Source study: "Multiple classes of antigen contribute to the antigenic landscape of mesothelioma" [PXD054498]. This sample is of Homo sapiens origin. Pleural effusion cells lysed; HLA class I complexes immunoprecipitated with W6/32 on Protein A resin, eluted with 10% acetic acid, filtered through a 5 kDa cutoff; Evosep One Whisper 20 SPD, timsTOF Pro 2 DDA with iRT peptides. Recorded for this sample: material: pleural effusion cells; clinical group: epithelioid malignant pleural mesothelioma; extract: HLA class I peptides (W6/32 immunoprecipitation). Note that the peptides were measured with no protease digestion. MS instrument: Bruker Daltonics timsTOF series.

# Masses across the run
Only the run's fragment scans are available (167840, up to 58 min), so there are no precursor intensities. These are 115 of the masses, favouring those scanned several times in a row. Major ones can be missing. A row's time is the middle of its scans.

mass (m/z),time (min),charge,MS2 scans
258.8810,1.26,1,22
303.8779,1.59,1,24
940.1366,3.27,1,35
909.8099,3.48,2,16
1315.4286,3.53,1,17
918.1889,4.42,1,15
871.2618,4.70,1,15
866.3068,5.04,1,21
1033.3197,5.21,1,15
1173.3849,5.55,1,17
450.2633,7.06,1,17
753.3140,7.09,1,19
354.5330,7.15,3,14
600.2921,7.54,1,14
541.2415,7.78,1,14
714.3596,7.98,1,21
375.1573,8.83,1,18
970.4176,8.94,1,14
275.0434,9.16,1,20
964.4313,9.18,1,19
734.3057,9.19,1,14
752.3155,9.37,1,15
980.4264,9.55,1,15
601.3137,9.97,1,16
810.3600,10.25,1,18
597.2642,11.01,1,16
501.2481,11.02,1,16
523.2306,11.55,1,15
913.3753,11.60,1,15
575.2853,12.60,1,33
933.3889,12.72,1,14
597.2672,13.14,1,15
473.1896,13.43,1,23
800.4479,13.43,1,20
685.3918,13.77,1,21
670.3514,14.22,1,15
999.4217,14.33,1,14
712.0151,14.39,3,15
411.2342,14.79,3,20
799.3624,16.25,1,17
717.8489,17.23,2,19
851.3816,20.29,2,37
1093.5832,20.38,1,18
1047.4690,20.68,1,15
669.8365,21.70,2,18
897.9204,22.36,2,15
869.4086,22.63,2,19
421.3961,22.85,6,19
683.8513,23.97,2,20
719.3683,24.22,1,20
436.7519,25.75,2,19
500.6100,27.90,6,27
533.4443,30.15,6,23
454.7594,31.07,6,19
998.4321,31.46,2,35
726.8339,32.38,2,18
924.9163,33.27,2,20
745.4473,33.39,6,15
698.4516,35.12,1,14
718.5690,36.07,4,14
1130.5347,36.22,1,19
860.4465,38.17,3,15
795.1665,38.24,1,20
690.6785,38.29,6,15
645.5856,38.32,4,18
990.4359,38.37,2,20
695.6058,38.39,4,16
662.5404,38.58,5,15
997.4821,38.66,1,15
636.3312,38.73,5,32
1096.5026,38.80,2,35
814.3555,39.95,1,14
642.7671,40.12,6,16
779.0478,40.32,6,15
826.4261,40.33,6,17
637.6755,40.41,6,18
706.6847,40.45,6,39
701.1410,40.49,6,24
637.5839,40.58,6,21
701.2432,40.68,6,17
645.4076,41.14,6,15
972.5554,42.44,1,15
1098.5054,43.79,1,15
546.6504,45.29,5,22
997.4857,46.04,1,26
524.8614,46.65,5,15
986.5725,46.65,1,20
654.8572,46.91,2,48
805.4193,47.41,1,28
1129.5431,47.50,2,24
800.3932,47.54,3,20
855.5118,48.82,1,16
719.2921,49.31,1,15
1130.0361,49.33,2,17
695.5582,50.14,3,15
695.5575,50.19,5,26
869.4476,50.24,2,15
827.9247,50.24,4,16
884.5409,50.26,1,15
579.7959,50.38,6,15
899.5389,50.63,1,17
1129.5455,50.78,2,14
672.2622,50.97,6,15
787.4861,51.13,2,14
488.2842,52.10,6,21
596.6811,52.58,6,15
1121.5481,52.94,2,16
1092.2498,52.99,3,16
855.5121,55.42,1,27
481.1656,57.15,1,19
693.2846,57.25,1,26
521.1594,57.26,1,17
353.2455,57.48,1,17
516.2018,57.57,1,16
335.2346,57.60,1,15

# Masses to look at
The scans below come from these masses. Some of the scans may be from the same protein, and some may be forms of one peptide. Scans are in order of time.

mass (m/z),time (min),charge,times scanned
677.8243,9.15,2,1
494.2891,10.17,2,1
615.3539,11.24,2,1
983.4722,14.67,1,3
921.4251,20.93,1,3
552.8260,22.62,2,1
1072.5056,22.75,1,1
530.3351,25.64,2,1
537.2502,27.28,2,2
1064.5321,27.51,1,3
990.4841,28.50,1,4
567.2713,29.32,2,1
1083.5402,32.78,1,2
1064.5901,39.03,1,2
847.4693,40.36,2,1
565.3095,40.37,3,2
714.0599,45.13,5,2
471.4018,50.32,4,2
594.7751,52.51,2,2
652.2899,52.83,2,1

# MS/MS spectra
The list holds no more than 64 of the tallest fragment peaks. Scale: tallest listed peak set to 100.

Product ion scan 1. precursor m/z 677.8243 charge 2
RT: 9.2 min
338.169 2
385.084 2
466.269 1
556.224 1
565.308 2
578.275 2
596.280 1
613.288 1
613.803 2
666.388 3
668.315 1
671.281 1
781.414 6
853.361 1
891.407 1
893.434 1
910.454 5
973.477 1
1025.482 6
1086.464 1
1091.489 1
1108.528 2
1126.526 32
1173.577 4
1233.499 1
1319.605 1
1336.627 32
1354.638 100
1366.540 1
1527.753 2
Proposed peptide: EVTDEDTVKRY
Estimated probability: 99%
Protein: Solute carrier family 53 member 1 (XPR1, Q9UBH6)
Ions assigned:
| m/z | ion |
|---|---|
| 466.269 | y3 |
| 556.224 | b5-H2O |
| 578.275 | b10-H2O++ |
| 666.388 | y5 |
| 781.414 | y6 |
| 893.434 | y7-NH3 |
| 910.454 | y7 |
| 1025.482 | y8 |
| 1108.528 | y9-H2O |
| 1126.526 | y9 |
| 1173.577 | b10 |
| 1354.638 | parent |

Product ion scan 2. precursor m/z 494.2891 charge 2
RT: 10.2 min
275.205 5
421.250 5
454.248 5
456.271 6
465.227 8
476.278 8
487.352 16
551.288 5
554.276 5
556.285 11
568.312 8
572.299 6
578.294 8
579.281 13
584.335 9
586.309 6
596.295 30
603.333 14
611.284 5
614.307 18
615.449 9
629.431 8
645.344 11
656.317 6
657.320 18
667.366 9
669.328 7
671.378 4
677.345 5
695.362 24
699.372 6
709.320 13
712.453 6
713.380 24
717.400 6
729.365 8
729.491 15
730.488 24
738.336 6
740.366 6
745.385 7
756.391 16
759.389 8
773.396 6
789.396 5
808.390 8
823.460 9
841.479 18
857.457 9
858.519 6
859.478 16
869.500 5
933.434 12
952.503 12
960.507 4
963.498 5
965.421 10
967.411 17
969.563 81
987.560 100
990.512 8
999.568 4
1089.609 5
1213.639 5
Proposed peptide: EENKLVKK
Estimated probability: 99%
Protein: Septin-7 (SEPTIN7, Q16181)
Ions assigned:
| m/z | ion |
|---|---|
| 275.205 | y2 |
| 421.250 | b7++ |
| 487.352 | y4 |
| 586.309 | a5 |
| 596.295 | b5-H2O |
| 614.307 | b5 |
| 615.449 | y5 |
| 695.362 | b6-H2O |
| 712.453 | y6-NH3 |
| 713.380 | b6 |
| 729.491 | y6 |
| 823.460 | b7-H2O |
| 841.479 | b7 |
| 858.519 | y7 |
| 987.560 | parent |

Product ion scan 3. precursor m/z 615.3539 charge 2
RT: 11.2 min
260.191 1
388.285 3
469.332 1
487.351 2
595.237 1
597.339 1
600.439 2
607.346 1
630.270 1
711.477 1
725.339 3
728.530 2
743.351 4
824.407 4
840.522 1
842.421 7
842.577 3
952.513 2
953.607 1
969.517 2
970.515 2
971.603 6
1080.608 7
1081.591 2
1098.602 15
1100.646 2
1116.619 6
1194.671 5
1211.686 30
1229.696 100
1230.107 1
Proposed peptide: EEENKLVKKI
Estimated probability: 99%
Protein: Septin-7 (SEPTIN7, Q16181)
Ions assigned:
| m/z | ion |
|---|---|
| 260.191 | y2 |
| 388.285 | y3 |
| 487.351 | y4 |
| 600.439 | y5 |
| 630.270 | b5 |
| 711.477 | y6-NH3 |
| 725.339 | b6-H2O |
| 728.530 | y6 |
| 743.351 | b6 |
| 824.407 | b7-H2O |
| 842.421 | b7 |
| 842.577 | y7 |
| 952.513 | b8-H2O |
| 953.607 | y8-H2O |
| 970.515 | b8 |
| 971.603 | y8 |
| 1080.608 | b9-H2O |
| 1081.591 | b9-NH3 |
| 1098.602 | b9 |
| 1100.646 | y9 |
| 1229.696 | parent |

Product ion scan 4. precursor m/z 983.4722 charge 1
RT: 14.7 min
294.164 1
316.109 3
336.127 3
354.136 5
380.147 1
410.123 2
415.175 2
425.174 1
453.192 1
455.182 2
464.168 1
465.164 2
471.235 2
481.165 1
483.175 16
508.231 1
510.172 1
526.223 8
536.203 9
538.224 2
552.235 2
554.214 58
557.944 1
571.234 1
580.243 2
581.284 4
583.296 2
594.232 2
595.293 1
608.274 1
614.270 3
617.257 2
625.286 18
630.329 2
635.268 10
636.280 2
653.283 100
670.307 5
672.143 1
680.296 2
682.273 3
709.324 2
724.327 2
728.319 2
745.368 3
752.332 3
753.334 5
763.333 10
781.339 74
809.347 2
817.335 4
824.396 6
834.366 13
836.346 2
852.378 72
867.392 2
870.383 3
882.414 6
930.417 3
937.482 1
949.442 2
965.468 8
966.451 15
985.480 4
Proposed peptide: THDEAVQAL
Estimated probability: 99%
Protein: Beta-1-syntrophin (SNTB1, Q13884)
Ions assigned:
| m/z | ion |
|---|---|
| 316.109 | int DEA |
| 354.136 | b3 |
| 415.175 | int DEAV |
| 455.182 | a4 |
| 465.164 | b4-H2O |
| 483.175 | b4 |
| 526.223 | a5 |
| 536.203 | b5-H2O |
| 554.214 | b5 |
| 625.286 | a6 |
| 630.329 | y6 |
| 635.268 | b6-H2O |
| 636.280 | b6-H2O isotope |
| 653.283 | b6 |
| 728.319 | y7-NH3 |
| 745.368 | y7 |
| 753.334 | a7 |
| 763.333 | b7-H2O |
| 781.339 | b7 |
| 834.366 | b8-H2O |
| 852.378 | b8 |
| 882.414 | y8 |
| 965.468 | parent-H2O |
| 966.451 | parent-NH3 |

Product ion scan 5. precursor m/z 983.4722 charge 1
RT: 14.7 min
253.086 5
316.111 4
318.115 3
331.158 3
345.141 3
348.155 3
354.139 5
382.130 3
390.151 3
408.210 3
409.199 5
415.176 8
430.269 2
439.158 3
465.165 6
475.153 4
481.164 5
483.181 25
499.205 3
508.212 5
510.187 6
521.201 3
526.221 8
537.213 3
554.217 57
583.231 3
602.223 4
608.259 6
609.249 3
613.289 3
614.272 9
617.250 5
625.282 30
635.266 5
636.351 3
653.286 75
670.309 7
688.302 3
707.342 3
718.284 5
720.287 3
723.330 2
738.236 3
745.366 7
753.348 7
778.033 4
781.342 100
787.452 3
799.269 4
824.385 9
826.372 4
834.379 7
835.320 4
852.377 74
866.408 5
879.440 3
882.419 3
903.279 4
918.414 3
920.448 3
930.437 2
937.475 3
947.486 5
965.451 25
The same precursor as scan 4 and at about the same time. Shared peaks include that scan's b3, b4, b5, b6, b7, b8, y7 and y8.
Proposed peptide: THDEAVQAL
Estimated probability: 99%
Protein: Beta-1-syntrophin (SNTB1, Q13884)
Ions assigned:
| m/z | ion |
|---|---|
| 316.111 | int DEA |
| 354.139 | b3 |
| 382.130 | int HDE |
| 415.176 | int DEAV |
| 430.269 | y4 |
| 465.165 | b4-H2O |
| 483.181 | b4 |
| 526.221 | a5 |
| 554.217 | b5 |
| 625.282 | a6 |
| 635.266 | b6-H2O |
| 653.286 | b6 |
| 745.366 | y7 |
| 753.348 | a7 |
| 781.342 | b7 |
| 824.385 | a8 |
| 834.379 | b8-H2O |
| 852.377 | b8 |
| 882.419 | y8 |
| 965.451 | parent-H2O |

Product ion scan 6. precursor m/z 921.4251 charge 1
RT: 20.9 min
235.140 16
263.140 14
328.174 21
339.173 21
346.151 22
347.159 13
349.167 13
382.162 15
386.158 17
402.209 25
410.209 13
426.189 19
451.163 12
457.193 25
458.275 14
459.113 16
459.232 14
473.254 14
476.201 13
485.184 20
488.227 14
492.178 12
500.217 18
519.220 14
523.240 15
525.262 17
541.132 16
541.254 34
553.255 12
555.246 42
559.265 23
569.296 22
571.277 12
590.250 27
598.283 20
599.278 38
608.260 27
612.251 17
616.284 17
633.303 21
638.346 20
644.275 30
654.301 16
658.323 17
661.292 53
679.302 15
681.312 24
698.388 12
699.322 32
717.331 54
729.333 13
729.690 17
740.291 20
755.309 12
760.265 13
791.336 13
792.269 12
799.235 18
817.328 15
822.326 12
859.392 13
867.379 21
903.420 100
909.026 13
Proposed peptide: LEAGTSGTW
Estimated probability: 99%
Protein: Ubiquitin-like modifier-activating enzyme 7 (UBA7, P41226)
Ions assigned:
| m/z | ion |
|---|---|
| 541.254 | b6-H2O |
| 559.265 | b6 |
| 590.250 | y6-H2O |
| 608.260 | y6 |
| 616.284 | b7 |
| 661.292 | y7-H2O |
| 679.302 | y7 |
| 699.322 | b8-H2O |
| 717.331 | b8 |

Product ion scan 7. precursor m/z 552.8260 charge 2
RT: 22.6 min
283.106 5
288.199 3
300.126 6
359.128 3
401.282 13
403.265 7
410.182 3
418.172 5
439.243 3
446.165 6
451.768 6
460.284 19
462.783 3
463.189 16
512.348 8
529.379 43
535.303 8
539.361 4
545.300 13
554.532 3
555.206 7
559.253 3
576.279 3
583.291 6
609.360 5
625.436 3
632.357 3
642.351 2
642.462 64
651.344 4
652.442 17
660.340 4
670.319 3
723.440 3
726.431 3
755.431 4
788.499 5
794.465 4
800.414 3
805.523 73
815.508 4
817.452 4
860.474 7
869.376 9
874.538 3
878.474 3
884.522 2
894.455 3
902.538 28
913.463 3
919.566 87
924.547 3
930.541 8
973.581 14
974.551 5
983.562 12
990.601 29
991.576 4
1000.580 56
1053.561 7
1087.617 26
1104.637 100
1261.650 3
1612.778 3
Proposed peptide: NANYIKILR
Estimated probability: 99%
Protein: Galactocerebrosidase (GALC, P54803)
Ions assigned:
| m/z | ion |
|---|---|
| 283.106 | b3-NH3 |
| 288.199 | y2 |
| 300.126 | b3 |
| 401.282 | y3 |
| 403.265 | y6++ |
| 446.165 | b4-NH3 |
| 451.768 | y7-NH3++ |
| 460.284 | y7++ |
| 463.189 | b4 |
| 512.348 | y4-NH3 |
| 529.379 | y4 |
| 559.253 | b5-NH3 |
| 576.279 | b5 |
| 625.436 | y5-NH3 |
| 642.462 | y5 |
| 788.499 | y6-NH3 |
| 800.414 | b7-NH3 |
| 805.523 | y6 |
| 817.452 | b7 |
| 902.538 | y7-NH3 |
| 919.566 | y7 |
| 930.541 | b8 |
| 973.581 | y8-NH3 |
| 990.601 | y8 |
| 1104.637 | parent |

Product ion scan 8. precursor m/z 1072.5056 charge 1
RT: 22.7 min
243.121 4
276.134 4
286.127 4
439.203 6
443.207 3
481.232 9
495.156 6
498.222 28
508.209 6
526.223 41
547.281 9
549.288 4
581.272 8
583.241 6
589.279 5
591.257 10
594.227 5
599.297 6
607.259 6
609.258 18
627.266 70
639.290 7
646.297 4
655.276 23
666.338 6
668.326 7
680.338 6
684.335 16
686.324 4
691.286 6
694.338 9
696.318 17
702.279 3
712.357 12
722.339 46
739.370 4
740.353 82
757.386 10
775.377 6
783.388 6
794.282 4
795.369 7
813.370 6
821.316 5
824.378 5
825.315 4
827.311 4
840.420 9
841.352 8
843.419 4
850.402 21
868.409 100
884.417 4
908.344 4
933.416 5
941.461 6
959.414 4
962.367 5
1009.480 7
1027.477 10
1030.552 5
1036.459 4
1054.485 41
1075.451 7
Proposed peptide: STAEHTLQW
Estimated probability: 99%
Protein: Ubiquitin-like modifier-activating enzyme 7 (UBA7, P41226)
Ions assigned:
| m/z | ion |
|---|---|
| 481.232 | int EHTL |
| 498.222 | a5 |
| 508.209 | b5-H2O |
| 526.223 | b5 |
| 547.281 | y4 |
| 609.258 | b6-H2O |
| 627.266 | b6 |
| 666.338 | y5-H2O |
| 684.335 | y5 |
| 712.357 | a7 |
| 722.339 | b7-H2O |
| 740.353 | b7 |
| 795.369 | y6-H2O |
| 813.370 | y6 |
| 840.420 | a8 |
| 850.402 | b8-H2O |
| 868.409 | b8 |
| 884.417 | y7 |
| 1054.485 | parent-H2O |

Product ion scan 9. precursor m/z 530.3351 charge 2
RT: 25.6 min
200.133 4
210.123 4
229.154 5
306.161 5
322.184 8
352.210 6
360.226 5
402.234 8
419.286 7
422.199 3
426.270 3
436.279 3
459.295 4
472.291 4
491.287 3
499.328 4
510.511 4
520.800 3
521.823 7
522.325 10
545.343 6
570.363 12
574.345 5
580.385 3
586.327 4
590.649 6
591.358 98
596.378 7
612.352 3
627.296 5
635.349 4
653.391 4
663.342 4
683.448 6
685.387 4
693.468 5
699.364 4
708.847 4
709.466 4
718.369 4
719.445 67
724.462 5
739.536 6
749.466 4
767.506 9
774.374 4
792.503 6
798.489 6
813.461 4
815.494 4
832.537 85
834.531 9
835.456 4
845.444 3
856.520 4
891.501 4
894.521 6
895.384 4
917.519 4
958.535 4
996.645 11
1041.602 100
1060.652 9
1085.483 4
Proposed peptide: QVIKGVLFR
Estimated probability: 99%
Protein: Putative lipid scramblase CLPTM1 (CLPTM1, O96005)
Ions assigned:
| m/z | ion |
|---|---|
| 200.133 | a2 |
| 210.123 | b2-H2O |
| 322.184 | y2 |
| 360.226 | y6++ |
| 521.823 | parent-NH3++ |
| 574.345 | y5-NH3 |
| 591.358 | y5 |
| 719.445 | y6 |
| 815.494 | y7-NH3 |
| 832.537 | y7 |

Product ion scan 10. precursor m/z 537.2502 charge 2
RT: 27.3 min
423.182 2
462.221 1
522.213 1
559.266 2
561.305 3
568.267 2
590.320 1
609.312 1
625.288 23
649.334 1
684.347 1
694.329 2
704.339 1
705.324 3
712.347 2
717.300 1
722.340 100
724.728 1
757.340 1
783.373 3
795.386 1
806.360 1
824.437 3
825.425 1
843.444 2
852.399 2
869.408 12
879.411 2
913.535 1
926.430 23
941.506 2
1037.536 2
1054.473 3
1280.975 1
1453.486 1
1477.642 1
Proposed peptide: FGFPGERTY
Estimated probability: 99%
Protein: Lysyl oxidase homolog 2 (LOXL2, Q9Y4K0)
Ions assigned:
| m/z | ion |
|---|---|
| 568.267 | y4 |
| 625.288 | y5 |
| 722.340 | y6 |
| 869.408 | y7 |
| 926.430 | y8 |

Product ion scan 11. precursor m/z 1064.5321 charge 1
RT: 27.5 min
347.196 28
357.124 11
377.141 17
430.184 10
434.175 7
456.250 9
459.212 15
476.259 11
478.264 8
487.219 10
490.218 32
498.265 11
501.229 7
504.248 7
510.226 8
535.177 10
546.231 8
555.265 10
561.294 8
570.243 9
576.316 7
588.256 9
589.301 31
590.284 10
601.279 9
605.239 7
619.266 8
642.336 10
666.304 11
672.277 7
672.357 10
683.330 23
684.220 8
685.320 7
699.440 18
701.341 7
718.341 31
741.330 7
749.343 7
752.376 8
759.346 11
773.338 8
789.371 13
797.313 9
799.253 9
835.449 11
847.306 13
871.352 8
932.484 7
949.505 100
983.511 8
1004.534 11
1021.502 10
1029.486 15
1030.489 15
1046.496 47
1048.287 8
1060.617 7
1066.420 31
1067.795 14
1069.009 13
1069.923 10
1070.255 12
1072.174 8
Proposed peptide: DNFLVEATR
Estimated probability: 99%
Protein: Galactocerebrosidase (GALC, P54803)
Ions assigned:
| m/z | ion |
|---|---|
| 347.196 | y3 |
| 377.141 | b3 |
| 459.212 | y4-NH3 |
| 476.259 | y4 |
| 490.218 | b4 |
| 561.294 | a5 |
| 589.301 | b5 |
| 701.341 | b6-NH3 |
| 718.341 | b6 |
| 789.371 | b7 |
| 835.449 | y7 |
| 932.484 | y8-NH3 |
| 949.505 | y8 |
| 1046.496 | parent-H2O |

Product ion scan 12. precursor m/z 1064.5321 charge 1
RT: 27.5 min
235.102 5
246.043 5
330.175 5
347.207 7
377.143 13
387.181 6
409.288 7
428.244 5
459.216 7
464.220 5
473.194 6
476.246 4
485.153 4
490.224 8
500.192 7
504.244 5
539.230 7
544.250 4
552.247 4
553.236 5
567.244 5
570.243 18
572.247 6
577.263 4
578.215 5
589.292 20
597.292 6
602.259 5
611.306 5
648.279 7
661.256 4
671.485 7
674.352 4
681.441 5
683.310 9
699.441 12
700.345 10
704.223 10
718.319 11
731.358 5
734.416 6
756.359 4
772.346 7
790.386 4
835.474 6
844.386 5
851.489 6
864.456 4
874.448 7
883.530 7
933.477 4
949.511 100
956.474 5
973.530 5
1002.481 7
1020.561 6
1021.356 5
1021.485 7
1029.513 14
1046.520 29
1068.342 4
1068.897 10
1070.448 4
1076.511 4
The same precursor as scan 11 and at about the same time. Recurring here: that scan's b3, b4, b5 and y8.
Proposed peptide: DNFLVEATR
Estimated probability: 99%
Protein: Galactocerebrosidase (GALC, P54803)
Ions assigned:
| m/z | ion |
|---|---|
| 347.207 | y3 |
| 377.143 | b3 |
| 459.216 | y4-NH3 |
| 473.194 | b4-NH3 |
| 476.246 | y4 |
| 490.224 | b4 |
| 589.292 | b5 |
| 700.345 | b6-H2O |
| 718.319 | b6 |
| 772.346 | b7-NH3 |
| 835.474 | y7 |
| 949.511 | y8 |
| 1046.520 | parent-H2O |

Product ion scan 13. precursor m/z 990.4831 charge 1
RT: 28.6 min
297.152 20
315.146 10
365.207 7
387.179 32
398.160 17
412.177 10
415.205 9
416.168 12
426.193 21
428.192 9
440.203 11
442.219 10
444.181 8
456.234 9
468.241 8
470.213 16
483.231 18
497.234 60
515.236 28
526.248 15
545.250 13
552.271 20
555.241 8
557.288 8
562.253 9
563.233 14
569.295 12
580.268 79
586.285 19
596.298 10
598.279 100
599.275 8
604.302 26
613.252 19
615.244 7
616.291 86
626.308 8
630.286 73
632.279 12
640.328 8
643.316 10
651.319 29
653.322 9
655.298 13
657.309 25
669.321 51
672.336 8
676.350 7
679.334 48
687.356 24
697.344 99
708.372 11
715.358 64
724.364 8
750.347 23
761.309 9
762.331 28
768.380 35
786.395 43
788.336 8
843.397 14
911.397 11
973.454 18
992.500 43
Proposed peptide: TVADQTVAW
Estimated probability: 95%
Protein: Receptor expression-enhancing protein 3 (REEP3, Q6NUK4)
Ions assigned:
| m/z | ion |
|---|---|
| 387.179 | b4 |
| 416.168 | int ADQT |
| 497.234 | b5-H2O |
| 515.236 | b5 |
| 586.285 | y5-H2O |
| 598.279 | b6-H2O |
| 599.275 | b6-NH3 |
| 604.302 | y5 |
| 616.291 | b6 |
| 687.356 | a7 |
| 697.344 | b7-H2O |
| 715.358 | b7 |
| 768.380 | b8-H2O |
| 786.395 | b8 |
| 973.454 | parent-NH3 |

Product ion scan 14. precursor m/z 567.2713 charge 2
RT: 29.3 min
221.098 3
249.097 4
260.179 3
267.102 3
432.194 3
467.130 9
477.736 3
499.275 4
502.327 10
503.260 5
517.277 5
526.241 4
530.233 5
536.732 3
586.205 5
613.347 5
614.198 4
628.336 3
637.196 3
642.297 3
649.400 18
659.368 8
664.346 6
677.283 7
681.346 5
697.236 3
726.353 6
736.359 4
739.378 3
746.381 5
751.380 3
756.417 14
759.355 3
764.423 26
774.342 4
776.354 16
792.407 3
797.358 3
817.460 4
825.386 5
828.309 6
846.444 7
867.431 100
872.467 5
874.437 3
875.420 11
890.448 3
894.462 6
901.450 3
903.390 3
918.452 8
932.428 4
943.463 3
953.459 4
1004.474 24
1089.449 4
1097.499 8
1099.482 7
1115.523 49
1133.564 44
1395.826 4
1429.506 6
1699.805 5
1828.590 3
Proposed peptide: EHCDFTILR
Estimated probability: 99%
Protein: Septin-7 (SEPTIN7, Q16181)
Ions assigned:
| m/z | ion |
|---|---|
| 249.097 | b2-H2O |
| 267.102 | b2 |
| 467.130 | b4-H2O |
| 502.327 | y4 |
| 614.198 | b5-H2O |
| 649.400 | y5 |
| 764.423 | y6 |
| 828.309 | b7-H2O |
| 867.431 | y7 |
| 1004.474 | y8 |

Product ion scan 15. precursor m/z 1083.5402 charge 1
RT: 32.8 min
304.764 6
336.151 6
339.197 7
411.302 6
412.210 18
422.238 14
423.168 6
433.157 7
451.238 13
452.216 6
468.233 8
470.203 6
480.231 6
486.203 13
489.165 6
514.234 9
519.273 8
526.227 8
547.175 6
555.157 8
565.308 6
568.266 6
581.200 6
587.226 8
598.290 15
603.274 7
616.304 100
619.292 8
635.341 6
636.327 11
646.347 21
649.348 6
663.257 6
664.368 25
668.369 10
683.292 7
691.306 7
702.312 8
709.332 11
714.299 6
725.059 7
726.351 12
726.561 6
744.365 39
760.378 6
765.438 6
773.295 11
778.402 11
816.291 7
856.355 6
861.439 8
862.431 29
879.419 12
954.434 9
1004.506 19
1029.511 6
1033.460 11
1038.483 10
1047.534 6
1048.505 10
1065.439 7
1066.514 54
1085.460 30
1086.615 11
Proposed peptide: EPIQPVNTW
Estimated probability: 99%
Protein: Disks large homolog 1 (DLG1, Q12959)
Ions assigned:
| m/z | ion |
|---|---|
| 339.197 | int PIQ |
| 468.233 | b4 |
| 519.273 | y4 |
| 565.308 | b5 |
| 598.290 | y5-H2O |
| 616.304 | y5 |
| 646.347 | b6-H2O |
| 664.368 | b6 |
| 726.351 | y6-H2O |
| 744.365 | y6 |
| 760.378 | b7-H2O |
| 778.402 | b7 |
| 861.439 | b8-H2O |
| 862.431 | b8-NH3 |
| 1066.514 | parent-NH3 |

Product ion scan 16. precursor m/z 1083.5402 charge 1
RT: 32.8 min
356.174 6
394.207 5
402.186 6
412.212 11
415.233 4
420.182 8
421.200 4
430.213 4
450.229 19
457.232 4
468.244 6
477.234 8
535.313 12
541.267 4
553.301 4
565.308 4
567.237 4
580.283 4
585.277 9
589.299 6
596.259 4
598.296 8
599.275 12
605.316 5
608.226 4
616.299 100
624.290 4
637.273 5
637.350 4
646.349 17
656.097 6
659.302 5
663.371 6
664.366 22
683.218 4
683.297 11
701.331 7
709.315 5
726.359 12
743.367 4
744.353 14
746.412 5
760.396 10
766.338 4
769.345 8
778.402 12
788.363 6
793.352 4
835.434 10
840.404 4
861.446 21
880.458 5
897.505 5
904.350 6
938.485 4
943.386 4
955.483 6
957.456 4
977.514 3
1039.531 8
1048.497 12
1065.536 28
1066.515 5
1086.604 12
Same precursor as scan 15 and at about the same time. The peaks in common include scan 15's b4, b5, b6, b7, y5 and y6.
Proposed peptide: EPIQPVNTW
Estimated probability: 99%
Protein: Disks large homolog 1 (DLG1, Q12959)
Ions assigned:
| m/z | ion |
|---|---|
| 412.212 | int PVNT |
| 420.182 | y3 |
| 450.229 | b4-H2O |
| 468.244 | b4 |
| 535.313 | int PIQPV |
| 565.308 | b5 |
| 598.296 | y5-H2O |
| 599.275 | y5-NH3 |
| 616.299 | y5 |
| 646.349 | b6-H2O |
| 664.366 | b6 |
| 726.359 | y6-H2O |
| 744.353 | y6 |
| 760.396 | b7-H2O |
| 778.402 | b7 |
| 840.404 | y7-NH3 |
| 861.446 | b8-H2O |
| 1065.536 | parent-H2O |
| 1066.515 | parent-NH3 |

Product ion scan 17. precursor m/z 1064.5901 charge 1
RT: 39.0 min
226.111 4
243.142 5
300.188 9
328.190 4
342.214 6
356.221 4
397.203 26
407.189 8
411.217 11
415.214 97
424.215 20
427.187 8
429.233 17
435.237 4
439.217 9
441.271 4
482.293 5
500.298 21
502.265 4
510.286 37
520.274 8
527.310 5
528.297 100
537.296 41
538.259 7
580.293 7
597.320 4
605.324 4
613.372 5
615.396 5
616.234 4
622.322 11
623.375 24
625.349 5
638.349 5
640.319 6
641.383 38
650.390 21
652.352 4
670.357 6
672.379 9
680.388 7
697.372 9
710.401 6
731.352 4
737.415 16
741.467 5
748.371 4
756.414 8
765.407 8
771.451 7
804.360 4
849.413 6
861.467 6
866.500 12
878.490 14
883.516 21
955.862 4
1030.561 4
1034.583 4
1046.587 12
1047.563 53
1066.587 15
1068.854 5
Proposed peptide: SVIDIINKY
Estimated probability: 99%
Protein: Inactive phospholipase C-like protein 2 (PLCL2, Q9UPR0)
Ions assigned:
| m/z | ion |
|---|---|
| 243.142 | int NK |
| 300.188 | b3 |
| 356.221 | int INK |
| 397.203 | b4-H2O |
| 415.214 | b4 |
| 424.215 | y3 |
| 441.271 | int VIDI |
| 500.298 | a5 |
| 510.286 | b5-H2O |
| 520.274 | y4-NH3 |
| 528.297 | b5 |
| 537.296 | y4 |
| 623.375 | b6-H2O |
| 641.383 | b6 |
| 737.415 | b7-H2O |
| 765.407 | y6 |
| 861.467 | y7-NH3 |
| 878.490 | y7 |
| 883.516 | b8 |
| 1046.587 | parent-H2O |
| 1047.563 | parent-NH3 |

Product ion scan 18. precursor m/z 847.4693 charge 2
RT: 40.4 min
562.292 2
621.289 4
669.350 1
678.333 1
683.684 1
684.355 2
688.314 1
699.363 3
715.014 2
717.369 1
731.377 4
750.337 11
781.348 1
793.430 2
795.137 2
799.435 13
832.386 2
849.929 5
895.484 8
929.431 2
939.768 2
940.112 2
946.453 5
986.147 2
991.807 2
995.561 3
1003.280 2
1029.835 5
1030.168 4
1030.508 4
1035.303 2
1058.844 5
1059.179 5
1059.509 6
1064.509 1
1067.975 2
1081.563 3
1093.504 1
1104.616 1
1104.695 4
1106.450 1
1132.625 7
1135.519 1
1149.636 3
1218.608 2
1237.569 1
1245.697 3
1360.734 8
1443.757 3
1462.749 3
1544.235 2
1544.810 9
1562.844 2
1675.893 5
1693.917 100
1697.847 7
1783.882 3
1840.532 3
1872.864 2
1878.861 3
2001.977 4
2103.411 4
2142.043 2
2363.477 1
Proposed peptide: SPRYPVVPVHLDTTI
Estimated probability: 99%
Protein: Eosinophil cationic protein (RNASE3, P12724)
Ions assigned:
| m/z | ion |
|---|---|
| 562.292 | y5 |
| 699.363 | y6 |
| 731.377 | b13++ |
| 799.435 | b7 |
| 895.484 | y8 |
| 995.561 | b9 |
| 1104.616 | a10 |
| 1132.625 | b10 |
| 1245.697 | b11 |
| 1360.734 | b12 |
| 1443.757 | b13-H2O |
| 1544.810 | b14-H2O |
| 1562.844 | b14 |
| 1693.917 | parent |

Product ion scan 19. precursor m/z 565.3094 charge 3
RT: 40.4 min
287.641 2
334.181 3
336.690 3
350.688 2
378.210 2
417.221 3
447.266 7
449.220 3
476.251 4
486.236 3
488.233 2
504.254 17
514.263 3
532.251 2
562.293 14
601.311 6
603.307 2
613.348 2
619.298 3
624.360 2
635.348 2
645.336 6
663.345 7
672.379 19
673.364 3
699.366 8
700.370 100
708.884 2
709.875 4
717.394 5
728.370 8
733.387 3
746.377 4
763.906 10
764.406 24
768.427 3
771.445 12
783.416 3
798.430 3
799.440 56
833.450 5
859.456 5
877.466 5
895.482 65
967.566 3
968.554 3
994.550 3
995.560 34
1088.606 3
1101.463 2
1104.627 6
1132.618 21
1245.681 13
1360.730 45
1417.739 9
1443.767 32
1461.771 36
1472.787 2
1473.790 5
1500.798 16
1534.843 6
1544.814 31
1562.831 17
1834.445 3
Same neutral mass as scan 18, at another charge and at about the same time. The peaks in common include scan 18's b7, b9, b10, b12, b14, y6 and y8.
Proposed peptide: SPRYPVVPVHLDTTI
Estimated probability: 99%
Protein: Eosinophil cationic protein (RNASE3, P12724)
Ions assigned:
| m/z | ion |
|---|---|
| 334.181 | int PVH |
| 350.688 | b6++ |
| 417.221 | int PRY |
| 447.266 | int PVHL |
| 449.220 | y4 |
| 476.251 | a4 |
| 486.236 | b4-H2O |
| 504.254 | b4 |
| 562.293 | int PVHLD |
| 601.311 | b5 |
| 613.348 | int PRYPV |
| 663.345 | int PVHLDT |
| 672.379 | a6 |
| 699.366 | y6 |
| 700.370 | b6 |
| 771.445 | a7 |
| 798.430 | y7 |
| 799.440 | b7 |
| 877.466 | y8-H2O |
| 895.482 | y8 |
| 967.566 | a9 |
| 968.554 | a9 isotope |
| 994.550 | y9 |
| 995.560 | b9 |
| 1104.627 | a10 |
| 1132.618 | b10 |
| 1360.730 | b12 |
| 1443.767 | b13-H2O |
| 1461.771 | b13 |
| 1534.843 | a14 |
| 1544.814 | b14-H2O |
| 1562.831 | b14 |

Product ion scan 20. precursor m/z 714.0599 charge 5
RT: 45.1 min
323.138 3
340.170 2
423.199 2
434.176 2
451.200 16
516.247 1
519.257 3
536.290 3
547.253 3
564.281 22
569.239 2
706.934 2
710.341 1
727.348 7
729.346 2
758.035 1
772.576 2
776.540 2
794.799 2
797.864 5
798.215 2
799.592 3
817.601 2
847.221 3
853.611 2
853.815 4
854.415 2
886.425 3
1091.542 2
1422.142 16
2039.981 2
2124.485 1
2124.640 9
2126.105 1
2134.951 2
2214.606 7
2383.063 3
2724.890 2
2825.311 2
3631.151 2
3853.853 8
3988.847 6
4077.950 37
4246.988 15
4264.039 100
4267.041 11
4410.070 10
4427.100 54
Proposed peptide: no reliable match

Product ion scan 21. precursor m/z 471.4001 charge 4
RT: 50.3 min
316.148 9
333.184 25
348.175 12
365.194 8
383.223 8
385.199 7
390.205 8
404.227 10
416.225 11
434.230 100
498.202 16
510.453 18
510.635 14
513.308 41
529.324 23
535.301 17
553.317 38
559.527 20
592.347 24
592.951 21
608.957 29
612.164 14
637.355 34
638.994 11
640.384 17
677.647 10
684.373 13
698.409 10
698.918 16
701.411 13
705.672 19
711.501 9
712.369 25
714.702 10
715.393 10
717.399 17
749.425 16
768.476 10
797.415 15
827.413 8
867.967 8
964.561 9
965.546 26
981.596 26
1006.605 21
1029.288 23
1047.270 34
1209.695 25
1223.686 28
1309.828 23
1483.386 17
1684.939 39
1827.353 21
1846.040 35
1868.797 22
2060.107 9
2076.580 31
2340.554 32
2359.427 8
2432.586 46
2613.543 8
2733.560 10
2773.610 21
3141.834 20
Proposed peptide: no confident match

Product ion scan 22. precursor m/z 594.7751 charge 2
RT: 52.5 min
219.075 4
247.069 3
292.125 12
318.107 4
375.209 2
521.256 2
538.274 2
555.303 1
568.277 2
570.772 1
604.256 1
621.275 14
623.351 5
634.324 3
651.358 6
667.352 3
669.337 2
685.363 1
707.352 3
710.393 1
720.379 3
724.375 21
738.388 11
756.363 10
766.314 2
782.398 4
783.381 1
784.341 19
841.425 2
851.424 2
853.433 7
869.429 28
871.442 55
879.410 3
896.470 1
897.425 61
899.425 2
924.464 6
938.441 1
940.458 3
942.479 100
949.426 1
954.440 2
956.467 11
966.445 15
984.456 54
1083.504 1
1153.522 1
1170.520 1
Proposed peptide: DMAFRYLSW
Estimated probability: 99%
Protein: Putative lipid scramblase CLPTM1 (CLPTM1, O96005)
Ions assigned:
| m/z | ion |
|---|---|
| 292.125 | y2 |
| 318.107 | b3 |
| 375.209 | int AFR |
| 538.274 | int AFRY |
| 568.277 | y4 |
| 604.256 | b5-NH3 |
| 621.275 | b5 |
| 707.352 | y5-NH3 |
| 724.375 | y5 |
| 784.341 | b6 |
| 853.433 | y6-H2O |
| 869.429 | a7 |
| 871.442 | y6 |
| 879.410 | b7-H2O |
| 897.425 | b7 |
| 924.464 | y7-H2O |
| 942.479 | y7 |
| 956.467 | a8 |
| 966.445 | b8-H2O |
| 984.456 | b8 |

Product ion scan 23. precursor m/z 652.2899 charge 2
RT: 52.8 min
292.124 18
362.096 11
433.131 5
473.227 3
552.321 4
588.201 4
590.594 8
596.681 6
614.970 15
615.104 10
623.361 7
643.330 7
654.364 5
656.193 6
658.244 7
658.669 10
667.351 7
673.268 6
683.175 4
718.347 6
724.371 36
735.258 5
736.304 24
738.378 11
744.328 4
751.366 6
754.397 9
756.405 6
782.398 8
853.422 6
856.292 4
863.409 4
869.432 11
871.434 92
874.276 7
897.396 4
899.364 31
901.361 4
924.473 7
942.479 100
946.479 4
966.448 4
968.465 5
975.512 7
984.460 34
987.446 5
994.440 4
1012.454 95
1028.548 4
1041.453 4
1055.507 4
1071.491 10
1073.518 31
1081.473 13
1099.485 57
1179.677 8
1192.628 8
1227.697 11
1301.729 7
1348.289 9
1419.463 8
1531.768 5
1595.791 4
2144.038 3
Compared with scan 22, this peptide measures about 115.03 Da heavier. The peaks in common include that scan's y2, y5, y6 and y7. Moved by the same mass: that scan's b3 to 433.131 (b4 here), b5 to 736.304 (b6 here), b6 to 899.364 (b7 here), b7 to 1012.454 (b8 here), b8 to 1099.485 (b9 here).
Proposed peptide: DDMAFRYLSW
Estimated probability: 99%
Protein: Putative lipid scramblase CLPTM1 (CLPTM1, O96005)
Ions assigned:
| m/z | ion |
|---|---|
| 292.124 | y2 |
| 362.096 | b3 |
| 433.131 | b4 |
| 724.371 | y5 |
| 736.304 | b6 |
| 853.422 | y6-H2O |
| 871.434 | y6 |
| 899.364 | b7 |
| 924.473 | y7-H2O |
| 942.479 | y7 |
| 984.460 | a8 |
| 994.440 | b8-H2O |
| 1012.454 | b8 |
| 1055.507 | y8-H2O |
| 1071.491 | a9 |
| 1073.518 | y8 |
| 1081.473 | b9-H2O |
| 1099.485 | b9 |

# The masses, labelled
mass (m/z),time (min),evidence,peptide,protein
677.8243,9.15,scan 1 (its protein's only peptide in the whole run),EVTDEDTVKRY,XPR1 (rests on one peptide)
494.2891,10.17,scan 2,EENKLVKK,SEPTIN7
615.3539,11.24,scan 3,EEENKLVKKI,SEPTIN7
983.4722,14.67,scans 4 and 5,THDEAVQAL,SNTB1
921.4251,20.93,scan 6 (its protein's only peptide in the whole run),LEAGTSGTW,UBA7 (rests on one peptide)
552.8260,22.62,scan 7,NANYIKILR,GALC
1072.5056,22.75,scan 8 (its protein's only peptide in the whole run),STAEHTLQW,UBA7 (rests on one peptide)
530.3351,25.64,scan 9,QVIKGVLFR,CLPTM1
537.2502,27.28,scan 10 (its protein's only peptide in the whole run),FGFPGERTY,LOXL2 (rests on one peptide)
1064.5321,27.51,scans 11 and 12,DNFLVEATR,GALC
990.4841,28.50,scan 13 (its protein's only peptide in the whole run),TVADQTVAW,REEP3 (rests on one peptide)
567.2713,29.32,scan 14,EHCDFTILR,SEPTIN7
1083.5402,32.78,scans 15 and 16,EPIQPVNTW,DLG1
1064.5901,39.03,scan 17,SVIDIINKY,PLCL2
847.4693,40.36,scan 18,SPRYPVVPVHLDTTI,RNASE3
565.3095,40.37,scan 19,SPRYPVVPVHLDTTI,RNASE3
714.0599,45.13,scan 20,unassigned,-
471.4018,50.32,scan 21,unassigned,-
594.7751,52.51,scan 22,DMAFRYLSW,CLPTM1
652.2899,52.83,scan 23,DDMAFRYLSW,CLPTM1

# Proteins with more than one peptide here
- Scans 2, 3 and 14: 3 peptides of Septin-7 (SEPTIN7, Q16181). These scans cover residues 231-240 and 278-286 of its 437 residues.
- Scans 6 and 8: 2 peptides of Ubiquitin-like modifier-activating enzyme 7 (UBA7, P41226). These scans cover residues 560-568 and 606-614 of its 1012 residues.
- Scans 7, 11 and 12: 2 peptides of Galactocerebrosidase (GALC, P54803). These scans cover residues 202-210 and 677-685 of its 685 residues.
- Scans 9, 22 and 23: 3 peptides of Putative lipid scramblase CLPTM1 (CLPTM1, O96005). These scans cover residues 54-62 and 472-481 of its 669 residues.